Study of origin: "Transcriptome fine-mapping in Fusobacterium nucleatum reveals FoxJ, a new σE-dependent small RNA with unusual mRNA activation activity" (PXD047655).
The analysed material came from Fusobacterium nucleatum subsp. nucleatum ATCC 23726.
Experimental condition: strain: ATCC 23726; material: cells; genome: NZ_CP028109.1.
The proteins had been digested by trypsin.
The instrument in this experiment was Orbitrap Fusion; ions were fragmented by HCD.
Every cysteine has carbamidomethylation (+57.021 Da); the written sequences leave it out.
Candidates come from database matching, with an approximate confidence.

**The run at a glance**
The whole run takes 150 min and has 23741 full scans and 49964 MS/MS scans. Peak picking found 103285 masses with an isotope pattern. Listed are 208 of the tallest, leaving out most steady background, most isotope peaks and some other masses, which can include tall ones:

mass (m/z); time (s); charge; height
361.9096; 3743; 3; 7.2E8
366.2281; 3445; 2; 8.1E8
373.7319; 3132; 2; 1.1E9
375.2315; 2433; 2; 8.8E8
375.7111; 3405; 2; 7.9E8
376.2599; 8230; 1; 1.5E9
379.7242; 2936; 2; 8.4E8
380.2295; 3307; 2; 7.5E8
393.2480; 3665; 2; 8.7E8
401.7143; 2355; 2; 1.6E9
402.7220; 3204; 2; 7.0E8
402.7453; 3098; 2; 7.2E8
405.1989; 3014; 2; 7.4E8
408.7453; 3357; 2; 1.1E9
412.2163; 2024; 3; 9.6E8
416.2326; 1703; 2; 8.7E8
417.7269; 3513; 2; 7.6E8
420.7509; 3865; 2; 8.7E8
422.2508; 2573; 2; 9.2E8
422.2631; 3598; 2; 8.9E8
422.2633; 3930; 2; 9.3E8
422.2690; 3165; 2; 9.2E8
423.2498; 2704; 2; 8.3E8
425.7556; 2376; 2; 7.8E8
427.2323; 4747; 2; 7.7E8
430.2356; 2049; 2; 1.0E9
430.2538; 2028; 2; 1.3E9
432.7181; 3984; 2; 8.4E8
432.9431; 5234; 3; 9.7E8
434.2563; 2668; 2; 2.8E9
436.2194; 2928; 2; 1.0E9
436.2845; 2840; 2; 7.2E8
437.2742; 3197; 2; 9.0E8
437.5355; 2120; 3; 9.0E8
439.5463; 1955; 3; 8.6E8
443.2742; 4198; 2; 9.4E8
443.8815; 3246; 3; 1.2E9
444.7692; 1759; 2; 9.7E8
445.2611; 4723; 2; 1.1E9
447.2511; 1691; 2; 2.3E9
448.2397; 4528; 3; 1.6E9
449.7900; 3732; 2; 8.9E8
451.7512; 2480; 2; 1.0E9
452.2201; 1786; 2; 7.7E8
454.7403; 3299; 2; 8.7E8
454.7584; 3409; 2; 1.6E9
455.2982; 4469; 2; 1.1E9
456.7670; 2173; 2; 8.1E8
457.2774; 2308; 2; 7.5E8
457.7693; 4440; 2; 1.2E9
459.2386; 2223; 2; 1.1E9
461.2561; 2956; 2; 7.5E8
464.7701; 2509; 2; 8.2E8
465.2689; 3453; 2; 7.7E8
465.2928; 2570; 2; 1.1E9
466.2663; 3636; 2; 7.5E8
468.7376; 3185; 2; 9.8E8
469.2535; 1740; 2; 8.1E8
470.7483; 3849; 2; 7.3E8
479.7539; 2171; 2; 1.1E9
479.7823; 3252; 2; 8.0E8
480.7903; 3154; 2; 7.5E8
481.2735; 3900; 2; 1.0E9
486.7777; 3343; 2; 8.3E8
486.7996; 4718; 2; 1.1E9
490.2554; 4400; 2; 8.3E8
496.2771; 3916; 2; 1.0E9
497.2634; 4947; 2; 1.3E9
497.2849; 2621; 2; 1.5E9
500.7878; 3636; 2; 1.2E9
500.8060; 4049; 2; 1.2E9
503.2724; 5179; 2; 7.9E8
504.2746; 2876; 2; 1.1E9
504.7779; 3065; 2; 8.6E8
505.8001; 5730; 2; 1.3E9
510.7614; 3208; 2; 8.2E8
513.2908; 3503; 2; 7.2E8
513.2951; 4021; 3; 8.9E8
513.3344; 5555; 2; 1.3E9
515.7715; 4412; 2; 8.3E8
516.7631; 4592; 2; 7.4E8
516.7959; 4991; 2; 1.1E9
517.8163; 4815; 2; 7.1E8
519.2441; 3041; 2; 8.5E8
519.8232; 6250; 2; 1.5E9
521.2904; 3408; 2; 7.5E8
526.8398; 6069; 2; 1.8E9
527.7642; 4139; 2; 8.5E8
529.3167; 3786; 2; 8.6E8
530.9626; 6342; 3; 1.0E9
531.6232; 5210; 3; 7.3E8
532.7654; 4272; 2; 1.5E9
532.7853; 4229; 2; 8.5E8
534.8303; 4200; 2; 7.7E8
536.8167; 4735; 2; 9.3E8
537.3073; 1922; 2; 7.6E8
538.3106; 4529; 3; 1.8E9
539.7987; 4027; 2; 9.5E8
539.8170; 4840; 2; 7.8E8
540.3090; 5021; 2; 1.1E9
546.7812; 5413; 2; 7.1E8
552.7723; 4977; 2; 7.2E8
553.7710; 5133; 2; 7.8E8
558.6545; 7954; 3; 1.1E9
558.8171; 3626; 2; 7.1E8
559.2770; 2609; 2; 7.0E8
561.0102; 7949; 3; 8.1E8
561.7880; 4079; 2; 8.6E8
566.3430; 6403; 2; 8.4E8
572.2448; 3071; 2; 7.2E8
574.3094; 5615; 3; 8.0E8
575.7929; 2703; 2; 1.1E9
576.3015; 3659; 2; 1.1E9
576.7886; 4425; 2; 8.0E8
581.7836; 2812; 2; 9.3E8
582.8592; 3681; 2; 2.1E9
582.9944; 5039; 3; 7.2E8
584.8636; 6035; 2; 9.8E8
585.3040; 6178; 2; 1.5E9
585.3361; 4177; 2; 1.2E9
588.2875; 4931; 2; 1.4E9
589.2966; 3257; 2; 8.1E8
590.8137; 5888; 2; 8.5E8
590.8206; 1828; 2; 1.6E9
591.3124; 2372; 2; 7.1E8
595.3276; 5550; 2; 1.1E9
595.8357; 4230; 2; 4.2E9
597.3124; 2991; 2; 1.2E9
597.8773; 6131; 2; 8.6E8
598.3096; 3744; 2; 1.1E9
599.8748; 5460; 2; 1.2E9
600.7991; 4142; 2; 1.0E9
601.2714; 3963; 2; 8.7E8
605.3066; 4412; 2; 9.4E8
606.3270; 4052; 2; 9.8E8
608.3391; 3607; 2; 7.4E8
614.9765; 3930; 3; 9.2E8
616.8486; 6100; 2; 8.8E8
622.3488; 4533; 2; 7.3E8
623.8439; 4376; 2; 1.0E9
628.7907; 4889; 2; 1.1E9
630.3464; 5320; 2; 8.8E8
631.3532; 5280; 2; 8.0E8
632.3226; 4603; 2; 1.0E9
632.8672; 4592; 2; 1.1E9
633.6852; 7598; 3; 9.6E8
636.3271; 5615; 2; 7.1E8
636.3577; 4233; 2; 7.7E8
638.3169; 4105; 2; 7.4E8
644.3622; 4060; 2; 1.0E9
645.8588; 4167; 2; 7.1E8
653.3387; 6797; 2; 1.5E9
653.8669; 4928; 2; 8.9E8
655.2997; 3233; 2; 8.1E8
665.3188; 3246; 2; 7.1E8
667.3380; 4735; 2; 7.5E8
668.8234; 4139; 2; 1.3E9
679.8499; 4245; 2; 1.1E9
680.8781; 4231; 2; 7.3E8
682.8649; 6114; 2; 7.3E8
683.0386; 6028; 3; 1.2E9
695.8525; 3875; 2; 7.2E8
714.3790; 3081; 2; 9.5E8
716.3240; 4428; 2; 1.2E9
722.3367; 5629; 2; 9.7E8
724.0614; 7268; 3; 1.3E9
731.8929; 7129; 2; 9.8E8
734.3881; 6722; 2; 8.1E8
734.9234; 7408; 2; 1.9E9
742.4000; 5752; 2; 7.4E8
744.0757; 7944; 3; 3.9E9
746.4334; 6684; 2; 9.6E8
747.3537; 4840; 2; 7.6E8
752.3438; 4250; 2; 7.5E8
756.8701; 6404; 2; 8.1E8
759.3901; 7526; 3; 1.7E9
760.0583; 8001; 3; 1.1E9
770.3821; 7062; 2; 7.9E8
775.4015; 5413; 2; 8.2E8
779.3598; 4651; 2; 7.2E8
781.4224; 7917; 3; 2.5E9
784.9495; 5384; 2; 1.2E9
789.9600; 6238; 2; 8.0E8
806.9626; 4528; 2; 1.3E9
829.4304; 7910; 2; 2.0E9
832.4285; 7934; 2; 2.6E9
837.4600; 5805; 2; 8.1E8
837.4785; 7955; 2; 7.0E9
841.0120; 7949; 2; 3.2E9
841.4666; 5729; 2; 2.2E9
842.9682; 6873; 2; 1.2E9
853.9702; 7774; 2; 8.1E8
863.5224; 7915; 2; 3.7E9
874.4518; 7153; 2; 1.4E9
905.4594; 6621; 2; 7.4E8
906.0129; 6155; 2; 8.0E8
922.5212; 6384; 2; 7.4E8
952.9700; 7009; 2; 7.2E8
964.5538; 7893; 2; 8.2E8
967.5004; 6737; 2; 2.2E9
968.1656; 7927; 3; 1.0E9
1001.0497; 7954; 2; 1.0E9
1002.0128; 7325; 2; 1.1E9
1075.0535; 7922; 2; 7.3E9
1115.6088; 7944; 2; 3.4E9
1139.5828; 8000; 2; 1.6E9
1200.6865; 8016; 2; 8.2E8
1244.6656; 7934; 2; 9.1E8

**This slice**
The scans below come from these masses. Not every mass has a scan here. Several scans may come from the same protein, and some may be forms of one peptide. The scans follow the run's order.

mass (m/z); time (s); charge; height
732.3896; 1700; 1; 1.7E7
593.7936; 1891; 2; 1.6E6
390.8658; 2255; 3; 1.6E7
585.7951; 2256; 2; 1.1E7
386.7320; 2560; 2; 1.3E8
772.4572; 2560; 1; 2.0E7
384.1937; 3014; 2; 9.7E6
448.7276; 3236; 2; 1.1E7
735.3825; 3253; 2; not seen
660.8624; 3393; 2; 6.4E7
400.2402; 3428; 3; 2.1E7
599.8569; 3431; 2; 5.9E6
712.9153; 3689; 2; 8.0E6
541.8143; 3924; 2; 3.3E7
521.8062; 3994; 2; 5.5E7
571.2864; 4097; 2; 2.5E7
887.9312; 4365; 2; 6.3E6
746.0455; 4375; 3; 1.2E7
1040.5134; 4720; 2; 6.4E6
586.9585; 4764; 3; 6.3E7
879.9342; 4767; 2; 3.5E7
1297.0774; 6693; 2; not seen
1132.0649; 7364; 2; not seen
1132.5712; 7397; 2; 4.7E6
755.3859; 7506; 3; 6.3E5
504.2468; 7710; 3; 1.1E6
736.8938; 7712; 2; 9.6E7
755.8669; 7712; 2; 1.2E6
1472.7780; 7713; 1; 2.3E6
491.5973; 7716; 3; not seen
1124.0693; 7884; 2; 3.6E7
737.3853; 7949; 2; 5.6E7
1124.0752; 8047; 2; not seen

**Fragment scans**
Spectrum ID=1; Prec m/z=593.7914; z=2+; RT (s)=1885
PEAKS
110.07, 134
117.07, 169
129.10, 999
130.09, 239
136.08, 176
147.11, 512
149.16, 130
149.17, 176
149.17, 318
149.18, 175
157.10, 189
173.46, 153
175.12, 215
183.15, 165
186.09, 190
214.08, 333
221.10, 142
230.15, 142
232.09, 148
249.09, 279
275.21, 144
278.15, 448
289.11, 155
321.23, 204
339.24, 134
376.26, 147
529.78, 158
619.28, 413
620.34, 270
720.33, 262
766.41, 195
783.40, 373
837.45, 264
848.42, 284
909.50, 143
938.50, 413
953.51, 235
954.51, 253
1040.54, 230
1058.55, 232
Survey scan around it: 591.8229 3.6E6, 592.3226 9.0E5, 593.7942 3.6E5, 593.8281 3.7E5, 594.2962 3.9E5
Plausible peptides: {"M(+15.99)TTANEFTKK": "99%"}
Source protein: phosphoenolpyruvate--glycerone phosphotransferase (dhaK, D5RCT7)
Peak assignments: y1-H2O at 129.10, y1-NH3 at 130.09, y1 at 147.11, a2 at 221.10, b2 at 249.09, y2 at 275.21, y3 at 376.26, y6 at 766.41, y7 at 837.45, y8 at 938.50
Apparently also in the isolation window: KPIKTPEDMK/2 at m/z 593.83, with y2 at 278.15, b3 at 339.24, y5 at 619.28, y6 at 720.33, y7 at 848.42, b8 at 909.50, b9 at 1040.54, y9 at 1058.55

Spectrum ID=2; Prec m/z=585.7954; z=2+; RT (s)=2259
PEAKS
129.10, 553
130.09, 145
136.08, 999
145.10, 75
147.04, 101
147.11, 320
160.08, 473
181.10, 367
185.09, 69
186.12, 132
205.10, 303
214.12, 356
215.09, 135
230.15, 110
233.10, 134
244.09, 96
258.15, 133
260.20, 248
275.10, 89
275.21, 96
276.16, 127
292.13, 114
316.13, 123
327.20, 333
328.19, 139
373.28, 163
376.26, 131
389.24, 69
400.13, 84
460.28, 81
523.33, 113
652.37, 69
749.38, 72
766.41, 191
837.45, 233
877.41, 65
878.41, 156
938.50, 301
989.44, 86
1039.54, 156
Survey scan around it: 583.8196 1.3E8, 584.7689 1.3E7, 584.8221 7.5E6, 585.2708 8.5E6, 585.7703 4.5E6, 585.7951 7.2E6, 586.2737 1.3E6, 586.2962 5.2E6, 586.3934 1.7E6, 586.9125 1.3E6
Against scan 1, the neutral mass is about 15.99 Da lighter. Recurring here: scan 1's y1, y2, y3, y6, y7 and y8. Shifted by that mass: scan 1's b2 to 233.10.
Plausible peptides: {"MTTANEFTKK": "99%"}
Source protein: phosphoenolpyruvate--glycerone phosphotransferase (dhaK, D5RCT7)
Peak assignments: y1-H2O at 129.10, y1-NH3 at 130.09, y1 at 147.11, a2 at 205.10, b2-H2O at 215.09, b2 at 233.10, y2 at 275.21, b3-H2O at 316.13, y3 at 376.26, y4 at 523.33, y5 at 652.37, y6-NH3 at 749.38, y6 at 766.41, y7 at 837.45, y8 at 938.50, y9 at 1039.54

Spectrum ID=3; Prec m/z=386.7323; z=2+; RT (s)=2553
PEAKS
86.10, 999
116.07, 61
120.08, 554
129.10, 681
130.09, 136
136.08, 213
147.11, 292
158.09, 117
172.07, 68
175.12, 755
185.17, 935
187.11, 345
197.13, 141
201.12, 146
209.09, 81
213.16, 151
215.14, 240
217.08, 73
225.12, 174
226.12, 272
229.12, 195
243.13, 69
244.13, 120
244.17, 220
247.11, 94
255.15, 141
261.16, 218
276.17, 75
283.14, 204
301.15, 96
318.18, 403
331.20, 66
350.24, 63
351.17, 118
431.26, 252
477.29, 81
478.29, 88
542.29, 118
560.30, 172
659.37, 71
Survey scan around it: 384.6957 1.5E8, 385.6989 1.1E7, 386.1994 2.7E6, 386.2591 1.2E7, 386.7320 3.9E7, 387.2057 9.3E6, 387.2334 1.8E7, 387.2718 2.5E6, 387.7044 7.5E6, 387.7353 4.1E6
Plausible peptides: {"LVELGNK": "99%"}
Source protein: phosphoenolpyruvate--glycerone phosphotransferase (dhaK, D5RCT7)
Peak assignments: immonium L/I at 86.10, y1-H2O at 129.10, y1-NH3 at 130.09, y1 at 147.11, internal GN at 172.07, a2 at 185.17, internal VE-CO at 201.12, b2 at 213.16, internal EL-CO at 215.14, internal EL-H2O at 225.12, internal VE at 229.12, internal EL at 243.13, y2-NH3 at 244.13, y2 at 261.16, y3-NH3 at 301.15, y3 at 318.18, y4 at 431.26, y5-H2O at 542.29, y5 at 560.30, y6 at 659.37

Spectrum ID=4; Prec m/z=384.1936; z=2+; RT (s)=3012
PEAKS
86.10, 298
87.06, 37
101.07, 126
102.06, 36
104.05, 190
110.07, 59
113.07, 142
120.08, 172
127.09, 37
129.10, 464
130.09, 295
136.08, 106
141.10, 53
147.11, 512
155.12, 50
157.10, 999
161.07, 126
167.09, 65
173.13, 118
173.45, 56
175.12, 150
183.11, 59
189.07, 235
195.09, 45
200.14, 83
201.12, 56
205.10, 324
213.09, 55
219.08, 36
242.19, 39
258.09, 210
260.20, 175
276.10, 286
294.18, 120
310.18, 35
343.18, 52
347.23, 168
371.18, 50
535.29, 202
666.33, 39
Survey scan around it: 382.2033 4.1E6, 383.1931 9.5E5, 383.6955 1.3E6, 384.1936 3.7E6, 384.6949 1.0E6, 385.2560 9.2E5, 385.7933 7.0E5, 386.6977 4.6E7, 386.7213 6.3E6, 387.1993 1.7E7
Plausible peptides: {"TMGMSLK": "99%"}
Source protein: phosphoenolpyruvate--glycerone phosphotransferase (dhaK, D5RCT7)
Peak assignments: immonium L/I at 86.10, immonium M at 104.05, y1-H2O at 129.10, y1-NH3 at 130.09, y1 at 147.11, a2 at 205.10, y2-H2O at 242.19, internal GMS-H2O at 258.09, y2 at 260.20, internal GMS at 276.10, y3 at 347.23, y5 at 535.29, y6 at 666.33

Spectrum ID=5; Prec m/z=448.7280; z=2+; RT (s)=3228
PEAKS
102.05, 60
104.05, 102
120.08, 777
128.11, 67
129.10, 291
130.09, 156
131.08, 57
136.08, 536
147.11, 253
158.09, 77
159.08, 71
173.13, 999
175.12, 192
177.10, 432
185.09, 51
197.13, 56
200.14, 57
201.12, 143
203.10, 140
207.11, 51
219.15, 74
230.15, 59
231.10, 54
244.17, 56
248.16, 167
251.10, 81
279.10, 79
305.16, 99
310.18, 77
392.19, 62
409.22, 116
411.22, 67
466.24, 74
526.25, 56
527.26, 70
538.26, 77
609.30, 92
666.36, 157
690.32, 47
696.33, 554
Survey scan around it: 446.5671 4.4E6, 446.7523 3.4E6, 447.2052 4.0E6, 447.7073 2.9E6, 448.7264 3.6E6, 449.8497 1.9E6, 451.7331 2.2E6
Plausible peptides: {"SISAESFR": "90%"}
Peak assignments: immonium E at 102.05, immonium F at 120.08, internal SA-CO at 131.08, y1-NH3 at 158.09, internal SA at 159.08, a2 at 173.13, y1 at 175.12, b2 at 201.12, y2-NH3 at 305.16, y3-NH3 at 392.19, y3 at 409.22, y4 at 538.26, y5 at 609.30, y6 at 696.33

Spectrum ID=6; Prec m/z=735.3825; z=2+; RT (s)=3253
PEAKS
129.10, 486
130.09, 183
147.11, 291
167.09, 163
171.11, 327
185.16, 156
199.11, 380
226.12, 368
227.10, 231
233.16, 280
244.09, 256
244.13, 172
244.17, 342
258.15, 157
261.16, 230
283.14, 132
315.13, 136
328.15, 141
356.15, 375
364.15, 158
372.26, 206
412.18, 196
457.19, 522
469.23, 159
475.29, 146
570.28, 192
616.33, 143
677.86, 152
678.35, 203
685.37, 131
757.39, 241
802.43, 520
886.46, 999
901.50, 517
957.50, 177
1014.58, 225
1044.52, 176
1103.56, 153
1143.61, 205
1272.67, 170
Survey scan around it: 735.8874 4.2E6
Plausible peptides: {"LGVENAPGQESLQK": "90%"}
Source protein: Aminotransferase, class I/II (HMPREF0397_0248, D5RAL3)
Peak assignments: y1-H2O at 129.10, y1-NH3 at 130.09, y1 at 147.11, b2 at 171.11, internal APG at 226.12, y2-NH3 at 258.15, internal NAP at 283.14, internal ENA at 315.13, internal ENAP at 412.18, y4 at 475.29, y8 at 886.46, y9 at 957.50

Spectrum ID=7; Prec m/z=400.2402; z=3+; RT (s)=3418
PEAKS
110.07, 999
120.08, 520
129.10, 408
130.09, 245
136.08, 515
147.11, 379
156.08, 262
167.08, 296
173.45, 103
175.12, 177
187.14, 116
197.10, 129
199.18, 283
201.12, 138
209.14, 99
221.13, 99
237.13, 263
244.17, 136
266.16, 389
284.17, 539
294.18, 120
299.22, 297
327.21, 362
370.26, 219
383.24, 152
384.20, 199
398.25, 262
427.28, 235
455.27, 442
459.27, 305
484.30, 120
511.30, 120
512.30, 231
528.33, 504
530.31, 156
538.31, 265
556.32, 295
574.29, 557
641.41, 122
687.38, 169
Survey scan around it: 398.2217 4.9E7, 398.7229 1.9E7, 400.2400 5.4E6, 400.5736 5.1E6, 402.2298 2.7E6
Plausible peptides: {"RGIAGTIFVHK": "99%"}
Source protein: phosphoenolpyruvate--glycerone phosphotransferase (dhaK, D5RCT7)
Peak assignments: immonium H at 110.07, immonium F at 120.08, y1-H2O at 129.10, y1-NH3 at 130.09, y1 at 147.11, b2-NH3 at 197.10, internal VH-CO at 209.14, internal VH at 237.13, y2-H2O at 266.16, y2 at 284.17, a3 at 299.22, b3 at 327.21, a4 at 370.26, y3 at 383.24, internal FVH at 384.20, b4 at 398.25, a5 at 427.28, b5 at 455.27, y4-H2O at 512.30, a6 at 528.33, y4 at 530.31, b6-H2O at 538.31, b6 at 556.32

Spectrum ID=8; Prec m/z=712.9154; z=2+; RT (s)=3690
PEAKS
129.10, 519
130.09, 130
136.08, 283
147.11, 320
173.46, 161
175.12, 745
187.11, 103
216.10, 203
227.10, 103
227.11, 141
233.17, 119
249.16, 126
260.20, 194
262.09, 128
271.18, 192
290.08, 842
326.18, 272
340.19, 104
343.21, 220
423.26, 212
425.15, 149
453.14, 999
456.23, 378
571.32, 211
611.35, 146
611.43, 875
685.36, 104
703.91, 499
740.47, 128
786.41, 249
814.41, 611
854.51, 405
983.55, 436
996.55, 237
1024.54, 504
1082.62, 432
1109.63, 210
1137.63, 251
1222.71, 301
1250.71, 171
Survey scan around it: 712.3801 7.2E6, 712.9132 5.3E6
Plausible peptides: {"VSRVENEPIIIR": "99%"}
Source protein: phosphoenolpyruvate--glycerone phosphotransferase (dhaK, D5RCT7)
Peak assignments: y1 at 175.12, b2 at 187.11, internal EP at 227.10, y2-NH3 at 271.18, b3-NH3 at 326.18, internal EPI at 340.19, b3 at 343.21, b8^2+ at 456.23, b5 at 571.32, y10-NH3^2+ at 611.35, y5 at 611.43, b6 at 685.36, parent-H2O^2+ at 703.91, y6 at 740.47, a7 at 786.41, b7 at 814.41, y7 at 854.51, y8 at 983.55, a9 at 996.55, b9 at 1024.54, y9 at 1082.62, a10 at 1109.63, b10 at 1137.63, a11 at 1222.71, b11 at 1250.71

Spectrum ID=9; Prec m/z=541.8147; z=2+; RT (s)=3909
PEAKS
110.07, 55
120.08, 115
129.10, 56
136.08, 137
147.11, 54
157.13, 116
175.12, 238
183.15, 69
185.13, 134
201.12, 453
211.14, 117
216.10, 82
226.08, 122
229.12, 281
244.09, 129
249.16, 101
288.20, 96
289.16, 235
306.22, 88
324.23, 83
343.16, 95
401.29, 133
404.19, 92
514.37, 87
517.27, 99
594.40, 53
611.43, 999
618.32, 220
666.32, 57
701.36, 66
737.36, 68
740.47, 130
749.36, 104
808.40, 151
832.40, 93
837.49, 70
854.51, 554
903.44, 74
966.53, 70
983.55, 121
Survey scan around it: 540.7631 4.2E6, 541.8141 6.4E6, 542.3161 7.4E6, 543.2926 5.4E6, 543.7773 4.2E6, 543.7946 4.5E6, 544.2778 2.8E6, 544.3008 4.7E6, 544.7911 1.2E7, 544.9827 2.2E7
Relative to scan 8, the neutral mass is about 342.20 Da lighter. The peaks in common include scan 8's y1, y5, y6, y7 and y8. Moved by the same mass: scan 8's b5 to 229.12 (b2 here), b6 to 343.16 (b3 here).
Plausible peptides: {"VENEPIIIR": "99%"}
Source protein: phosphoenolpyruvate--glycerone phosphotransferase (dhaK, D5RCT7)
Peak assignments: y1 at 175.12, internal PI-CO at 183.15, a2 at 201.12, internal PI at 211.14, internal EN-CO at 216.10, internal EN-H2O at 226.08, b2 at 229.12, internal EN at 244.09, y2 at 288.20, y5^2+ at 306.22, internal PII at 324.23, b3 at 343.16, y3 at 401.29, y4 at 514.37, y5-NH3 at 594.40, y5 at 611.43, y6 at 740.47, y7-NH3 at 837.49, y7 at 854.51, y8-NH3 at 966.53, y8 at 983.55

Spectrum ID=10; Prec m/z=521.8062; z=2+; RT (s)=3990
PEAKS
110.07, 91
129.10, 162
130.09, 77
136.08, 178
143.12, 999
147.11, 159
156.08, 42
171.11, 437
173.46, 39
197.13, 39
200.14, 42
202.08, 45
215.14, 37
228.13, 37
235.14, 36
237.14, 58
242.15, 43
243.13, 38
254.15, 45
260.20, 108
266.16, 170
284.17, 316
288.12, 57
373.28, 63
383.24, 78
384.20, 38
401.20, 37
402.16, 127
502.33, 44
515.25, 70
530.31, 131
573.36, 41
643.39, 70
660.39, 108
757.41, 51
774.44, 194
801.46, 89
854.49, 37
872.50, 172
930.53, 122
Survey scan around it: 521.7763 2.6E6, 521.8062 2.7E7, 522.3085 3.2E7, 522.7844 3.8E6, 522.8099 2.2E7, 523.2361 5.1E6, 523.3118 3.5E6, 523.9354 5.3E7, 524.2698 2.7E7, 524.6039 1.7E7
Compared with scan 7, this peptide measures about 156.10 Da lighter. Recurring here: scan 7's y1, y2, y3 and y4. Shifted by that mass: scan 7's b3 to 171.11 (b2 here), b4 to 242.15 (b3 here).
Plausible peptides: {"GIAGTIFVHK": "99%"}
Source protein: phosphoenolpyruvate--glycerone phosphotransferase (dhaK, D5RCT7)
Peak assignments: immonium H at 110.07, y1-H2O at 129.10, y1-NH3 at 130.09, a2 at 143.12, y1 at 147.11, b2 at 171.11, internal TI-H2O at 197.13, internal TI at 215.14, internal VH at 237.14, b3 at 242.15, y2-H2O at 266.16, y2 at 284.17, y3 at 383.24, internal FVH at 384.20, y4 at 530.31, y5 at 643.39, y7 at 801.46, y8-H2O at 854.49, y8 at 872.50
Apparently also in the isolation window: LGVNSAEIIK/2 at m/z 522.31, with y2 at 260.20, y3 at 373.28, y4 at 502.33, y5 at 573.36, y6 at 660.39, y7 at 774.44, y9 at 930.53

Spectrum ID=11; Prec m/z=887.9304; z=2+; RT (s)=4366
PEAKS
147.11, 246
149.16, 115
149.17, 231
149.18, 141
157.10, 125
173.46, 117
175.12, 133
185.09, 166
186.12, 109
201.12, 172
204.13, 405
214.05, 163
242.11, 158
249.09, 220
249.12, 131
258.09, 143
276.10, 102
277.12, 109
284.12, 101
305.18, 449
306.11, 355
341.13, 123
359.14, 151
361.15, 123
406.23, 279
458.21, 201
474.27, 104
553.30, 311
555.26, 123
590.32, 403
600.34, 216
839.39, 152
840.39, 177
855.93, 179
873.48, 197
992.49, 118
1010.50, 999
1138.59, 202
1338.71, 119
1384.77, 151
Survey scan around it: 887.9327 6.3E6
Plausible peptides: {"TM(+15.99)GMSLKPCTVFTTGK": "99%"}
Source protein: phosphoenolpyruvate--glycerone phosphotransferase (dhaK, D5RCT7)
Peak assignments: y1 at 147.11, b2-CH4SO at 185.09, y2-H2O at 186.12, internal SL at 201.12, y2 at 204.13, b3-CH4SO at 242.11, b2 at 249.09, internal FT at 249.12, internal PC at 258.09, internal GMS at 276.10, y3 at 305.18, b3 at 306.11, internal PCT-H2O at 341.13, internal PCT at 359.14, internal CTV at 361.15, y4 at 406.23, internal PCTV at 458.21, y5 at 553.30, parent-CH4SO^2+ at 855.93, y9-H2O at 992.49, y9 at 1010.50, y10 at 1138.59, y12 at 1338.71

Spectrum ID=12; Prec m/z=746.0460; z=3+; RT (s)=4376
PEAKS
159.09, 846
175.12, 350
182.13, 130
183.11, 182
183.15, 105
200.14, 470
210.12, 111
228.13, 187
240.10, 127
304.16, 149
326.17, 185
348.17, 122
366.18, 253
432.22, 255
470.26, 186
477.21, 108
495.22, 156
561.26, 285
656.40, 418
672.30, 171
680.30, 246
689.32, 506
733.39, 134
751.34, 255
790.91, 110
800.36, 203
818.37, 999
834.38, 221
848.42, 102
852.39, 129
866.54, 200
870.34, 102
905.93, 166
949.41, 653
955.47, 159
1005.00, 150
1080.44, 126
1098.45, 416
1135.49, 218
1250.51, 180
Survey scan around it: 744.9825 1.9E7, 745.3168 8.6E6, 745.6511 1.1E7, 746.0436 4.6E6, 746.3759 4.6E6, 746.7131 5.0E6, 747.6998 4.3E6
Plausible peptides: {"QVVVDDDIAVENSTYTVGRR": "90%"}
Source protein: phosphoenolpyruvate--glycerone phosphotransferase (dhaK, D5RCT7)
Peak assignments: y1 at 175.12, a2 at 200.14, b2-H2O at 210.12, b2 at 228.13, y8^2+ at 470.26, y13^2+ at 733.39, y14^2+ at 790.91, y15^2+ at 848.42, y16^2+ at 905.93, b9 at 955.47, y18^2+ at 1005.00
Apparently also in the isolation window: EVHEGQATMDWMEQEQER/3 at m/z 744.98, with y2 at 304.16, b3 at 366.18, y3 at 432.22, b4 at 495.22, y4 at 561.26, b6 at 680.30, y5 at 689.32, b7 at 751.34, y6 at 818.37, b8 at 852.39, y7 at 949.41, b10 at 1098.45, y8 at 1135.49, y9 at 1250.51

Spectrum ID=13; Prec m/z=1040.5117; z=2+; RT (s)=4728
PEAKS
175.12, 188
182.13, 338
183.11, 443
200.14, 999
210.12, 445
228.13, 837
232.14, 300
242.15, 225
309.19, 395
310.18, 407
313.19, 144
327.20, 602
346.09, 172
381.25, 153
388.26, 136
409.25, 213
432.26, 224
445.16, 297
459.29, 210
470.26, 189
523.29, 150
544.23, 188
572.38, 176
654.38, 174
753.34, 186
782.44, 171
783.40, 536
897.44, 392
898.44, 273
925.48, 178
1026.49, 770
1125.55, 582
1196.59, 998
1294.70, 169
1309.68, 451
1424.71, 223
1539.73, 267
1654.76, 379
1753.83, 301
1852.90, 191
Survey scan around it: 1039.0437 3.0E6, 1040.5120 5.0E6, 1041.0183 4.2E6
Plausible peptides: {"QVVVDDDIAVENSTYTVGR": "99%"}
Source protein: phosphoenolpyruvate--glycerone phosphotransferase (dhaK, D5RCT7)
Peak assignments: y1 at 175.12, a2 at 200.14, b2-H2O at 210.12, b2 at 228.13, y2 at 232.14, b3-H2O at 309.19, b3-NH3 at 310.18, b3 at 327.20, internal DDD at 346.09, b4-NH3 at 409.25, y4 at 432.26, internal VDDD at 445.16, b5-H2O at 523.29, b7-H2O at 753.34, y7 at 783.40, y8 at 897.44, y9 at 1026.49, y10 at 1125.55, y11 at 1196.59, y12 at 1309.68, y13 at 1424.71, y14 at 1539.73, y15 at 1654.76, y16 at 1753.83, y17 at 1852.90

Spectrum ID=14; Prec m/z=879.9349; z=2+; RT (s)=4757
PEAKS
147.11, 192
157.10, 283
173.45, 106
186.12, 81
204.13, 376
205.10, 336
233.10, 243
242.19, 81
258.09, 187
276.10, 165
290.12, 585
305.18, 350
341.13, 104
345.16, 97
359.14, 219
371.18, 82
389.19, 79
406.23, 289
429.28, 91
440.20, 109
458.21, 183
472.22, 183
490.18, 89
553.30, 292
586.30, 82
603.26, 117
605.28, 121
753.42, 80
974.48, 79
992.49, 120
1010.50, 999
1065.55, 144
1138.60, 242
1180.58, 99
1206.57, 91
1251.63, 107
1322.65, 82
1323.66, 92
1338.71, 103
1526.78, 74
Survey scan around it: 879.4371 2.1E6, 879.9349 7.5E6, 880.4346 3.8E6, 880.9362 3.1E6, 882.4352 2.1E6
Relative to scan 11, this peptide measures about 15.99 Da lighter. The peaks in common include scan 11's y1, y2, y3, y4, y5, y9, y10 and y12. Moved by the same mass: that scan's b2 to 233.10, b3 to 290.12.
Plausible peptides: {"TMGMSLKPCTVFTTGK": "99%"}
Source protein: phosphoenolpyruvate--glycerone phosphotransferase (dhaK, D5RCT7)
Peak assignments: y1 at 147.11, y2-H2O at 186.12, y2 at 204.13, a2 at 205.10, b2 at 233.10, internal LK at 242.19, internal PC at 258.09, internal GMS at 276.10, b3 at 290.12, y3 at 305.18, internal PCT-H2O at 341.13, internal PCT at 359.14, internal GMSL at 389.19, y4 at 406.23, internal PCTV at 458.21, b5-H2O at 490.18, y5 at 553.30, b6-H2O at 603.26, internal PCTVF at 605.28, y7 at 753.42, y9-H2O at 992.49, y9 at 1010.50, y10 at 1138.60, b11 at 1206.57, y12 at 1338.71, y14 at 1526.78

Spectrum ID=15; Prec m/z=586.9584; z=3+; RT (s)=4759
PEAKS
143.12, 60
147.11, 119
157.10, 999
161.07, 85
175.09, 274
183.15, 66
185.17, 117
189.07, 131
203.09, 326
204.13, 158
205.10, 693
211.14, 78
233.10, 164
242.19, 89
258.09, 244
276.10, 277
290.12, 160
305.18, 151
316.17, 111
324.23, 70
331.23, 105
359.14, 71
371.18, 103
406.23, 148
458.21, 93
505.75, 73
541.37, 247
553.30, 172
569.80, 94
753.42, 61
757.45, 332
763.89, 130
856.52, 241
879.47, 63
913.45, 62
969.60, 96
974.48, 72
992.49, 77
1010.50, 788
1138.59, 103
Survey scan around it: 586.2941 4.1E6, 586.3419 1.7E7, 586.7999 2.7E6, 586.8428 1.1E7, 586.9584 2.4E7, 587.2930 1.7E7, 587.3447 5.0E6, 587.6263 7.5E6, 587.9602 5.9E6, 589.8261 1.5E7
The same neutral mass as scan 14, in a different charge state and at about the same time. Recurring here: that scan's y1, y2, y3, y4, y5, y7, y9 and y10.
Plausible peptides: {"TMGMSLKPCTVFTTGK": "99%"}
Source protein: phosphoenolpyruvate--glycerone phosphotransferase (dhaK, D5RCT7)
Peak assignments: y1 at 147.11, internal MG-CO at 161.07, internal MG at 189.07, y2 at 204.13, a2 at 205.10, b2 at 233.10, internal LK at 242.19, internal PC at 258.09, internal GMS at 276.10, b3 at 290.12, y3 at 305.18, internal PCT at 359.14, y4 at 406.23, internal PCTV at 458.21, y9^2+ at 505.75, y5 at 553.30, y10^2+ at 569.80, y7 at 753.42, y14^2+ at 763.89, y8 at 913.45, y9-H2O at 992.49, y9 at 1010.50, y10 at 1138.59
Apparently also in the isolation window: AMIVSEPILAK/2 at m/z 586.34, with b2 at 203.09, b3 at 316.17, y3 at 331.23, y5 at 541.37, y7 at 757.45, y8 at 856.52, y9 at 969.60

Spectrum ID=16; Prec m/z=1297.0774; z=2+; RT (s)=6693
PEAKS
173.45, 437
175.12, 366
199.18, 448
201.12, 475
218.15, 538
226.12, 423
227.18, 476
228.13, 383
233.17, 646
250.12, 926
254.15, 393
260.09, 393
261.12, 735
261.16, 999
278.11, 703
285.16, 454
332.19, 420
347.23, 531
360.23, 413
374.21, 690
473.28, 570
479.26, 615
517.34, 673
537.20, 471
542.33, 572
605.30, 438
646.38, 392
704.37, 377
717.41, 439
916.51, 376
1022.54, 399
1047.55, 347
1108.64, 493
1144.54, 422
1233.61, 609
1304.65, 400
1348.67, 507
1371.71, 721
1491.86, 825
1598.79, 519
Plausible peptides: {"NYSGDVMNFEMAGEMAQAEGITVK isolated at M+1": "85%", "another sequence or form": "15%"}
Source protein: phosphoenolpyruvate--glycerone phosphotransferase (dhaK, D5RCT7)
Peak assignments: a2 at 250.12, internal SGD at 260.09, b2 at 278.11, y3 at 347.23, y5 at 517.34, b5 at 537.20, y6 at 646.38, y7 at 717.41, y9 at 916.51, y10 at 1047.55, y12 at 1233.61, y13 at 1304.65

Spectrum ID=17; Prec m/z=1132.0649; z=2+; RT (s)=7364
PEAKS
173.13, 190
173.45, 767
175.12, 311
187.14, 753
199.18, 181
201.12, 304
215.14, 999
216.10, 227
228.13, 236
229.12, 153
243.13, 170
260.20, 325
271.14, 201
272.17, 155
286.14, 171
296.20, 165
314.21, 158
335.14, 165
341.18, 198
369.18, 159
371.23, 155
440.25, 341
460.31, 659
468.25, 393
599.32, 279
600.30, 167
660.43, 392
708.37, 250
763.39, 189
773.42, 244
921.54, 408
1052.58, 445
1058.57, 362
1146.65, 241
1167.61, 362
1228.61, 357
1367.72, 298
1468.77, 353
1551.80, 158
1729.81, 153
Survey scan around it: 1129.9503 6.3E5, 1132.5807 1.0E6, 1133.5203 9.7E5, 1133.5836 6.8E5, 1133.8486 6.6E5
Plausible peptides: {"TLVGNYM(+15.99)TSLDMGGFSISLLK": "90%"}
Source protein: phosphoenolpyruvate--glycerone phosphotransferase (dhaK, D5RCT7)
Peak assignments: internal SL-CO at 173.13, a2 at 187.14, internal SL at 201.12, b2 at 215.14, internal LD at 229.12, y2 at 260.20, internal VGN at 271.14, b3-H2O at 296.20, b3 at 314.21, internal GNY at 335.14, b4 at 371.23, y4 at 460.31, b5-NH3 at 468.25, y6 at 660.43, y9 at 921.54, y10 at 1052.58, y11 at 1167.61, y13 at 1367.72, y14 at 1468.77, y15-CH4SO at 1551.80

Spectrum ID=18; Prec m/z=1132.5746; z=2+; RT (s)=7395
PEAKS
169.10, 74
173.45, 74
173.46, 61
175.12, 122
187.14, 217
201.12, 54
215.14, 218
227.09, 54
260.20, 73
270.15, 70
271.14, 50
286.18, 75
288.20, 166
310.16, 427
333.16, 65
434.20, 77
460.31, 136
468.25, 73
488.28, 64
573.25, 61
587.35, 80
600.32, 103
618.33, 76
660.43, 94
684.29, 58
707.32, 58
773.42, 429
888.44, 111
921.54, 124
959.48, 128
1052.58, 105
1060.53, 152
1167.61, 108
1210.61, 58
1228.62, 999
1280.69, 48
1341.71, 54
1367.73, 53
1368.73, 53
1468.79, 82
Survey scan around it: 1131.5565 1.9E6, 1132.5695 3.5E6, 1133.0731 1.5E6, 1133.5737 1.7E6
Plausible peptides: {"TLVGNYM(+15.99)TSLDMGGFSISLLK isolated at M+1": "98%"}
Source protein: phosphoenolpyruvate--glycerone phosphotransferase (dhaK, D5RCT7)
Peak assignments: a2 at 187.14, b2 at 215.14, y2 at 260.20, internal VGN at 271.14, internal VGNY at 434.20, y4 at 460.31, b5-NH3 at 468.25, y6 at 660.43, y9 at 921.54, y10 at 1052.58, y11 at 1167.61, y12 at 1280.69, y13 at 1367.73, y13 isotope at 1368.73

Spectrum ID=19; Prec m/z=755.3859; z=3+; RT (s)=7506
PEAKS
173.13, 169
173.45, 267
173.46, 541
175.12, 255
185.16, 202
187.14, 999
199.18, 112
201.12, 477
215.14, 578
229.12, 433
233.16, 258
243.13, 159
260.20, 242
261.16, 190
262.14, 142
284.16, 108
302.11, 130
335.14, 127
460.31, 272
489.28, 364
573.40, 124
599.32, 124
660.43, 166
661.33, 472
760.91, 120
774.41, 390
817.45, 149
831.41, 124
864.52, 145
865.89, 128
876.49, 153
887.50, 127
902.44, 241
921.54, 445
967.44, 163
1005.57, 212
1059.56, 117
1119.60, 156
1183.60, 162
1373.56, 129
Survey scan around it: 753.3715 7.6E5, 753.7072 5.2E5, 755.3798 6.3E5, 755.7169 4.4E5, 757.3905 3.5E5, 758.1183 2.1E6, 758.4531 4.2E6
Plausible peptides: {"TLVGNYMTSLDM(+15.99)GGFSISLLK isolated at M+1": "90%", "TLVGNYM(+15.99)TSLDMGGFSISLLK isolated at M+1": "5%"}
Too few site-determining ions to place the modification firmly.
Source protein: phosphoenolpyruvate--glycerone phosphotransferase (dhaK, D5RCT7)
Peak assignments (top candidate): y3^2+ at 187.14, b2 at 215.14, y2 at 260.20, internal GNY at 335.14, y4 at 460.31, y5 at 573.40, y6 at 660.43, y8 at 864.52, y9 at 921.54, y11-CH4SO at 1119.60, y11 at 1183.60

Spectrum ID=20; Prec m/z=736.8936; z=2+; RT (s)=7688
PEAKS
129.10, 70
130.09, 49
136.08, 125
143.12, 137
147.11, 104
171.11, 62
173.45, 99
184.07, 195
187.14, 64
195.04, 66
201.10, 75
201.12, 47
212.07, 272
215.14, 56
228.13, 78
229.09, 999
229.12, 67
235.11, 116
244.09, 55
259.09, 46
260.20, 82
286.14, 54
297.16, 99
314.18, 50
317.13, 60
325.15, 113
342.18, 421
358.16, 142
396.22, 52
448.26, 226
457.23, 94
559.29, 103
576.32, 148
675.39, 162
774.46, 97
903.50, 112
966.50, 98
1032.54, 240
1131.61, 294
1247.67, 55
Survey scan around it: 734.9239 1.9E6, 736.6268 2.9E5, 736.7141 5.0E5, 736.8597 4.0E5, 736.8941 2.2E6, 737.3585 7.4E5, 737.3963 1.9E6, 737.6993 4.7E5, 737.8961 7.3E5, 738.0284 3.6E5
Plausible peptides: {"NNIVEEVVQGMIK": "99%"}
Source protein: phosphoenolpyruvate--glycerone phosphotransferase (dhaK, D5RCT7)
Peak assignments: y1-H2O at 129.10, y1-NH3 at 130.09, y1 at 147.11, a2 at 201.10, internal VE-CO at 201.12, b2-NH3 at 212.07, internal NI at 228.13, b2 at 229.09, internal VE at 229.12, internal EE at 259.09, y2 at 260.20, a3 at 314.18, internal QGM at 317.13, b3-NH3 at 325.15, b3 at 342.18, internal VEE at 358.16, y4 at 448.26, internal VEEV at 457.23, y5-NH3 at 559.29, y5 at 576.32, y6 at 675.39, y7 at 774.46, y8 at 903.50, y9 at 1032.54, y10 at 1131.61

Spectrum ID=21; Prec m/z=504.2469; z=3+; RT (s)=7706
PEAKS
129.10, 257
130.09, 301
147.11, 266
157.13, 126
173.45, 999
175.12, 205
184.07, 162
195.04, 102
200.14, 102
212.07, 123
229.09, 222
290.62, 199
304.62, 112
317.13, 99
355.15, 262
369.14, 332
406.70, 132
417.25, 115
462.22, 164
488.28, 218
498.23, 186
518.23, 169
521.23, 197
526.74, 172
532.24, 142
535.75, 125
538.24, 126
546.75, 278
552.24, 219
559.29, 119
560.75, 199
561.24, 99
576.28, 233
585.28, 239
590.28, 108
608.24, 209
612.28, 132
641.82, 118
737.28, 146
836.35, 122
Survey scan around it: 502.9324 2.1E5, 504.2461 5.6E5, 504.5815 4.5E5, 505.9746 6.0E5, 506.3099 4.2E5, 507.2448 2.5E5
Plausible peptides: {"NNIVEEVVQGMIK with a calcium ion in place of two protons (+37.947 Da); the site is not settled": "90%"}
Source protein: phosphoenolpyruvate--glycerone phosphotransferase (dhaK, D5RCT7)
Peak assignments: y1-H2O at 129.10, y1-NH3 at 130.09, y1 at 147.11, b2-NH3 at 212.07, b2 at 229.09, internal QGM at 317.13, y9-H2O^2+ at 526.74, y9^2+ at 535.75, y5-NH3 at 559.29, y10-H2O^2+ at 576.28, y10^2+ at 585.28, b5 at 608.24, y11^2+ at 641.82, b6 at 737.28, b7 at 836.35

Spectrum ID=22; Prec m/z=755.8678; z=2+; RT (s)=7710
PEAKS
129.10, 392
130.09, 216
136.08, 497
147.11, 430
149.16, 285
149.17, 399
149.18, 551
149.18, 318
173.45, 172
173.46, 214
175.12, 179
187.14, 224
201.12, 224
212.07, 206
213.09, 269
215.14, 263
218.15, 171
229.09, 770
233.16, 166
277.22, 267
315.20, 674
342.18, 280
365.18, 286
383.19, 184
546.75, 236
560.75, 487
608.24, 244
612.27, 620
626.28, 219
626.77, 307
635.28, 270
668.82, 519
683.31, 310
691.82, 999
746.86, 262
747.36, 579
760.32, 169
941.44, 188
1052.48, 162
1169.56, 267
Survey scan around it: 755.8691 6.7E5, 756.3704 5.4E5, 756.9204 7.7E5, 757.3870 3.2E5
Plausible peptides: {"NNIVEEVVQGMIK plus a calcium ion in place of two protons (+37.947 Da), site not determined": "40%", "another sequence or form": "60%"}
Source protein: phosphoenolpyruvate--glycerone phosphotransferase (dhaK, D5RCT7), if the peptide is right
Peak assignments: y1-H2O at 129.10, y1-NH3 at 130.09, y1 at 147.11, b2-NH3 at 212.07, b2 at 229.09, b3 at 342.18, parent-H2O^2+ at 746.86, parent-NH3^2+ at 747.36, y8 at 941.44, y9-H2O at 1052.48, y10 at 1169.56

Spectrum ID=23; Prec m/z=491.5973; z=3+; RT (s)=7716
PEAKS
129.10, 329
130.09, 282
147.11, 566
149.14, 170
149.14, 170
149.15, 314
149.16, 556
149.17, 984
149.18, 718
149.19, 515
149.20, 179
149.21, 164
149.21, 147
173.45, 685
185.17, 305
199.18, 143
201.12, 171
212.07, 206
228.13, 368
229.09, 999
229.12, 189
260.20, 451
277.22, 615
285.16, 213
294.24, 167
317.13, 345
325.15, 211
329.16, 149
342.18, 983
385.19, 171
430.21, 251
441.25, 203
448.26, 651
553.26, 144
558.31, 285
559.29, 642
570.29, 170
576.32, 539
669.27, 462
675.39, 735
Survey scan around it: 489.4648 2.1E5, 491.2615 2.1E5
The same neutral mass as scan 20, at another charge and at about the same time. Recurring here: that scan's b2, b3, y1, y2, y4, y5 and y6.
Plausible peptides: {"NNIVEEVVQGMIK": "99%"}
Source protein: phosphoenolpyruvate--glycerone phosphotransferase (dhaK, D5RCT7)
Peak assignments: y1-H2O at 129.10, y1-NH3 at 130.09, y1 at 147.11, internal VE-CO at 201.12, b2-NH3 at 212.07, internal NI at 228.13, b2 at 229.09, internal VE at 229.12, y2 at 260.20, internal VQG at 285.16, internal QGM at 317.13, b3-NH3 at 325.15, b3 at 342.18, internal QGMI at 430.21, b4 at 441.25, y4 at 448.26, b5-NH3 at 553.26, y5-NH3 at 559.29, b5 at 570.29, y5 at 576.32, y6 at 675.39

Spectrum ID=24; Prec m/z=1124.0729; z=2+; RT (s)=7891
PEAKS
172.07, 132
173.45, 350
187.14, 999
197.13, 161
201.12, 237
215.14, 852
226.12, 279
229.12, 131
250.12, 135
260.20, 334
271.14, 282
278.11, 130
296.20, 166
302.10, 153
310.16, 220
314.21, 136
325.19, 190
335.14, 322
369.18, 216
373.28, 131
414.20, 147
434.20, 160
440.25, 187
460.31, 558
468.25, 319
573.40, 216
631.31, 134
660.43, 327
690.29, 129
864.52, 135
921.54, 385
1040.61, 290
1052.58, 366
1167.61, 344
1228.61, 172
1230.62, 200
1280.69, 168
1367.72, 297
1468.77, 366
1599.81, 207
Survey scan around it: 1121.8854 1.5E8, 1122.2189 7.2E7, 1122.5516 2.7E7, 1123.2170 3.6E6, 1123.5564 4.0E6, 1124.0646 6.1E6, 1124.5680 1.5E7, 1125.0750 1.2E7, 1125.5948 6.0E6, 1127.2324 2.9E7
Compared with scan 17, the neutral mass is about 15.98 Da lighter. Shared peaks include that scan's y2, y4, y6, y9, y10, y11, y13 and y14.
Plausible peptides: {"TLVGNYMTSLDMGGFSISLLK": "99%"}
Source protein: phosphoenolpyruvate--glycerone phosphotransferase (dhaK, D5RCT7)
Peak assignments: internal GN at 172.07, a2 at 187.14, b2-H2O at 197.13, internal SL at 201.12, b2 at 215.14, internal LD at 229.12, internal NY-CO at 250.12, y2 at 260.20, internal VGN at 271.14, internal NY at 278.11, b3-H2O at 296.20, b3 at 314.21, internal GNY at 335.14, y3 at 373.28, internal VGNY at 434.20, y4 at 460.31, b5-NH3 at 468.25, y5 at 573.40, b6-NH3 at 631.31, y6 at 660.43, y8 at 864.52, y9 at 921.54, y10 at 1052.58, y11 at 1167.61, y12 at 1280.69, y13 at 1367.72, y14 at 1468.77, y15 at 1599.81

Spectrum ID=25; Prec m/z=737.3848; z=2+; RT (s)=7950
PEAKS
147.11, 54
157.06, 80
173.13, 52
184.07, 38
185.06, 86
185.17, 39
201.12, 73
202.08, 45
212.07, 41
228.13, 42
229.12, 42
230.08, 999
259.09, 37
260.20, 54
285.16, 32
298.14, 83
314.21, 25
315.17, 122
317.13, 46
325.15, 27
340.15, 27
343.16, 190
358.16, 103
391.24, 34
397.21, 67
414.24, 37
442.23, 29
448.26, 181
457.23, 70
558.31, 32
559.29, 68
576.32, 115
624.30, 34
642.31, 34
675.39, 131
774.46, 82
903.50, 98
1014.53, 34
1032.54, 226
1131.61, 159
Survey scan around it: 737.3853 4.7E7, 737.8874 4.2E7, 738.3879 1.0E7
Plausible peptides: {"N(+0.98)NIVEEVVQGMIK": "50%", "NN(+0.98)IVEEVVQGMIK": "50%"}
Too few site-determining ions to place the modification firmly.
Source protein: phosphoenolpyruvate--glycerone phosphotransferase (dhaK, D5RCT7)
Peak assignments (top candidate): y1 at 147.11, internal VE-CO at 201.12, a2 at 202.08, b2-H2O at 212.07, internal NI at 228.13, internal VE at 229.12, b2 at 230.08, internal EE at 259.09, y2 at 260.20, internal VQG at 285.16, a3 at 315.17, internal QGM at 317.13, b3-H2O at 325.15, internal VEE-H2O at 340.15, b3 at 343.16, internal VEE at 358.16, y3 at 391.24, a4 at 414.24, b4 at 442.23, y4 at 448.26, internal VEEV at 457.23, y5-NH3 at 559.29, y5 at 576.32, y6 at 675.39, y7 at 774.46, y8 at 903.50, y9-H2O at 1014.53, y9 at 1032.54, y10 at 1131.61

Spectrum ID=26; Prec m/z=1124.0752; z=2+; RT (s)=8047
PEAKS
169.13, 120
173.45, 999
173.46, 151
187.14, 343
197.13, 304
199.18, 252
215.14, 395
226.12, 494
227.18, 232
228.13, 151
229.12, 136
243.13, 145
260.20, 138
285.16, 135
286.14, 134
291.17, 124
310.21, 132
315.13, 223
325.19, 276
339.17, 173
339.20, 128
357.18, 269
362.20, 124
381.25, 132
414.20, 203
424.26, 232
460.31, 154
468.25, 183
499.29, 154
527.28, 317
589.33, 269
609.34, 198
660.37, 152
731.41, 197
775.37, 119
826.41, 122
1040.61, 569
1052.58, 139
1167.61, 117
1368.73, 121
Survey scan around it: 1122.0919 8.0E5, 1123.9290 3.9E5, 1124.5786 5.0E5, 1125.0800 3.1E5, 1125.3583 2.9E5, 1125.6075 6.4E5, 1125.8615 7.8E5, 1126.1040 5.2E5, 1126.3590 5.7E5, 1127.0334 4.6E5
The same precursor as scan 24, but 3 min later. Recurring here: scan 24's b2, y2, y4, y10 and y11.
Plausible peptides: {"TLVGNYMTSLDMGGFSISLLK": "90%"}
Source protein: phosphoenolpyruvate--glycerone phosphotransferase (dhaK, D5RCT7)
Peak assignments: a2 at 187.14, b2-H2O at 197.13, b2 at 215.14, y2 at 260.20, y4 at 460.31, b5-NH3 at 468.25, y10 at 1052.58, y11 at 1167.61

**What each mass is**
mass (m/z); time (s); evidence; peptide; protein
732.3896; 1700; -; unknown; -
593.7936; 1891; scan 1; M(+15.99)TTANEFTKK; dhaK
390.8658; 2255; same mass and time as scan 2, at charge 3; MTTANEFTKK; dhaK
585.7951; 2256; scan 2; MTTANEFTKK; dhaK
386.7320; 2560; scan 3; LVELGNK; dhaK
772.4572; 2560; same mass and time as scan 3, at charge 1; LVELGNK; dhaK
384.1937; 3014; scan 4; TMGMSLK; dhaK
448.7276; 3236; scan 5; SISAESFR; -
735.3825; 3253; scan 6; LGVENAPGQESLQK; Aminotransferase, class I/II (D5RAL3)
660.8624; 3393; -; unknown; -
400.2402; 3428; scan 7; RGIAGTIFVHK; dhaK
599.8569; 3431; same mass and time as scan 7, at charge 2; RGIAGTIFVHK; dhaK
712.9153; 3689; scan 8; VSRVENEPIIIR; dhaK
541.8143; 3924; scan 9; VENEPIIIR; dhaK
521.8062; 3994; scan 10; GIAGTIFVHK; dhaK
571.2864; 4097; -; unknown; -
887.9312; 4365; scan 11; TM(+15.99)GMSLKPCTVFTTGK; dhaK
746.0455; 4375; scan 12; QVVVDDDIAVENSTYTVGRR; dhaK
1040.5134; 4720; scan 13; QVVVDDDIAVENSTYTVGR; dhaK
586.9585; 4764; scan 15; TMGMSLKPCTVFTTGK; dhaK
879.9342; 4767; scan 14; TMGMSLKPCTVFTTGK; dhaK
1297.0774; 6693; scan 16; NYSGDVMNFEMAGEMAQAEGITVK isolated at M+1; dhaK
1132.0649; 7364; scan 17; TLVGNYM(+15.99)TSLDMGGFSISLLK; dhaK
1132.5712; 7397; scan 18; TLVGNYM(+15.99)TSLDMGGFSISLLK isolated at M+1; dhaK
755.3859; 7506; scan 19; TLVGNYMTSLDM(+15.99)GGFSISLLK isolated at M+1 (site uncertain); dhaK
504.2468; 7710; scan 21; NNIVEEVVQGMIK plus a calcium ion in place of two protons (+37.947 Da), site not determined; dhaK
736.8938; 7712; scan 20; NNIVEEVVQGMIK; dhaK
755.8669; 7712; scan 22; NNIVEEVVQGMIK plus a calcium ion in place of two protons (+37.947 Da), site not determined (only a guess); dhaK, if the peptide is right
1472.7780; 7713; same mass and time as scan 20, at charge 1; NNIVEEVVQGMIK; dhaK
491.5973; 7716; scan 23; NNIVEEVVQGMIK; dhaK
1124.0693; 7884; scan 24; TLVGNYMTSLDMGGFSISLLK; dhaK
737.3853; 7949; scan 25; N(+0.98)NIVEEVVQGMIK (site uncertain); dhaK
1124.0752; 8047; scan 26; TLVGNYMTSLDMGGFSISLLK; dhaK

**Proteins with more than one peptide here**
- Scans 1, 2, 3, 4, 7, 8, 9, 10, 11, 12, 13, 14, 15, 16, 17, 18, 19, 20, 21, 23, 24, 25 and 26: 13 peptides of phosphoenolpyruvate--glycerone phosphotransferase (dhaK, D5RCT7). These scans cover residues 9-21, 27-38, 105-158, 173-179, 186-201, 228-237 and 290-310 of its 328 residues. Scan 22 may belong here too.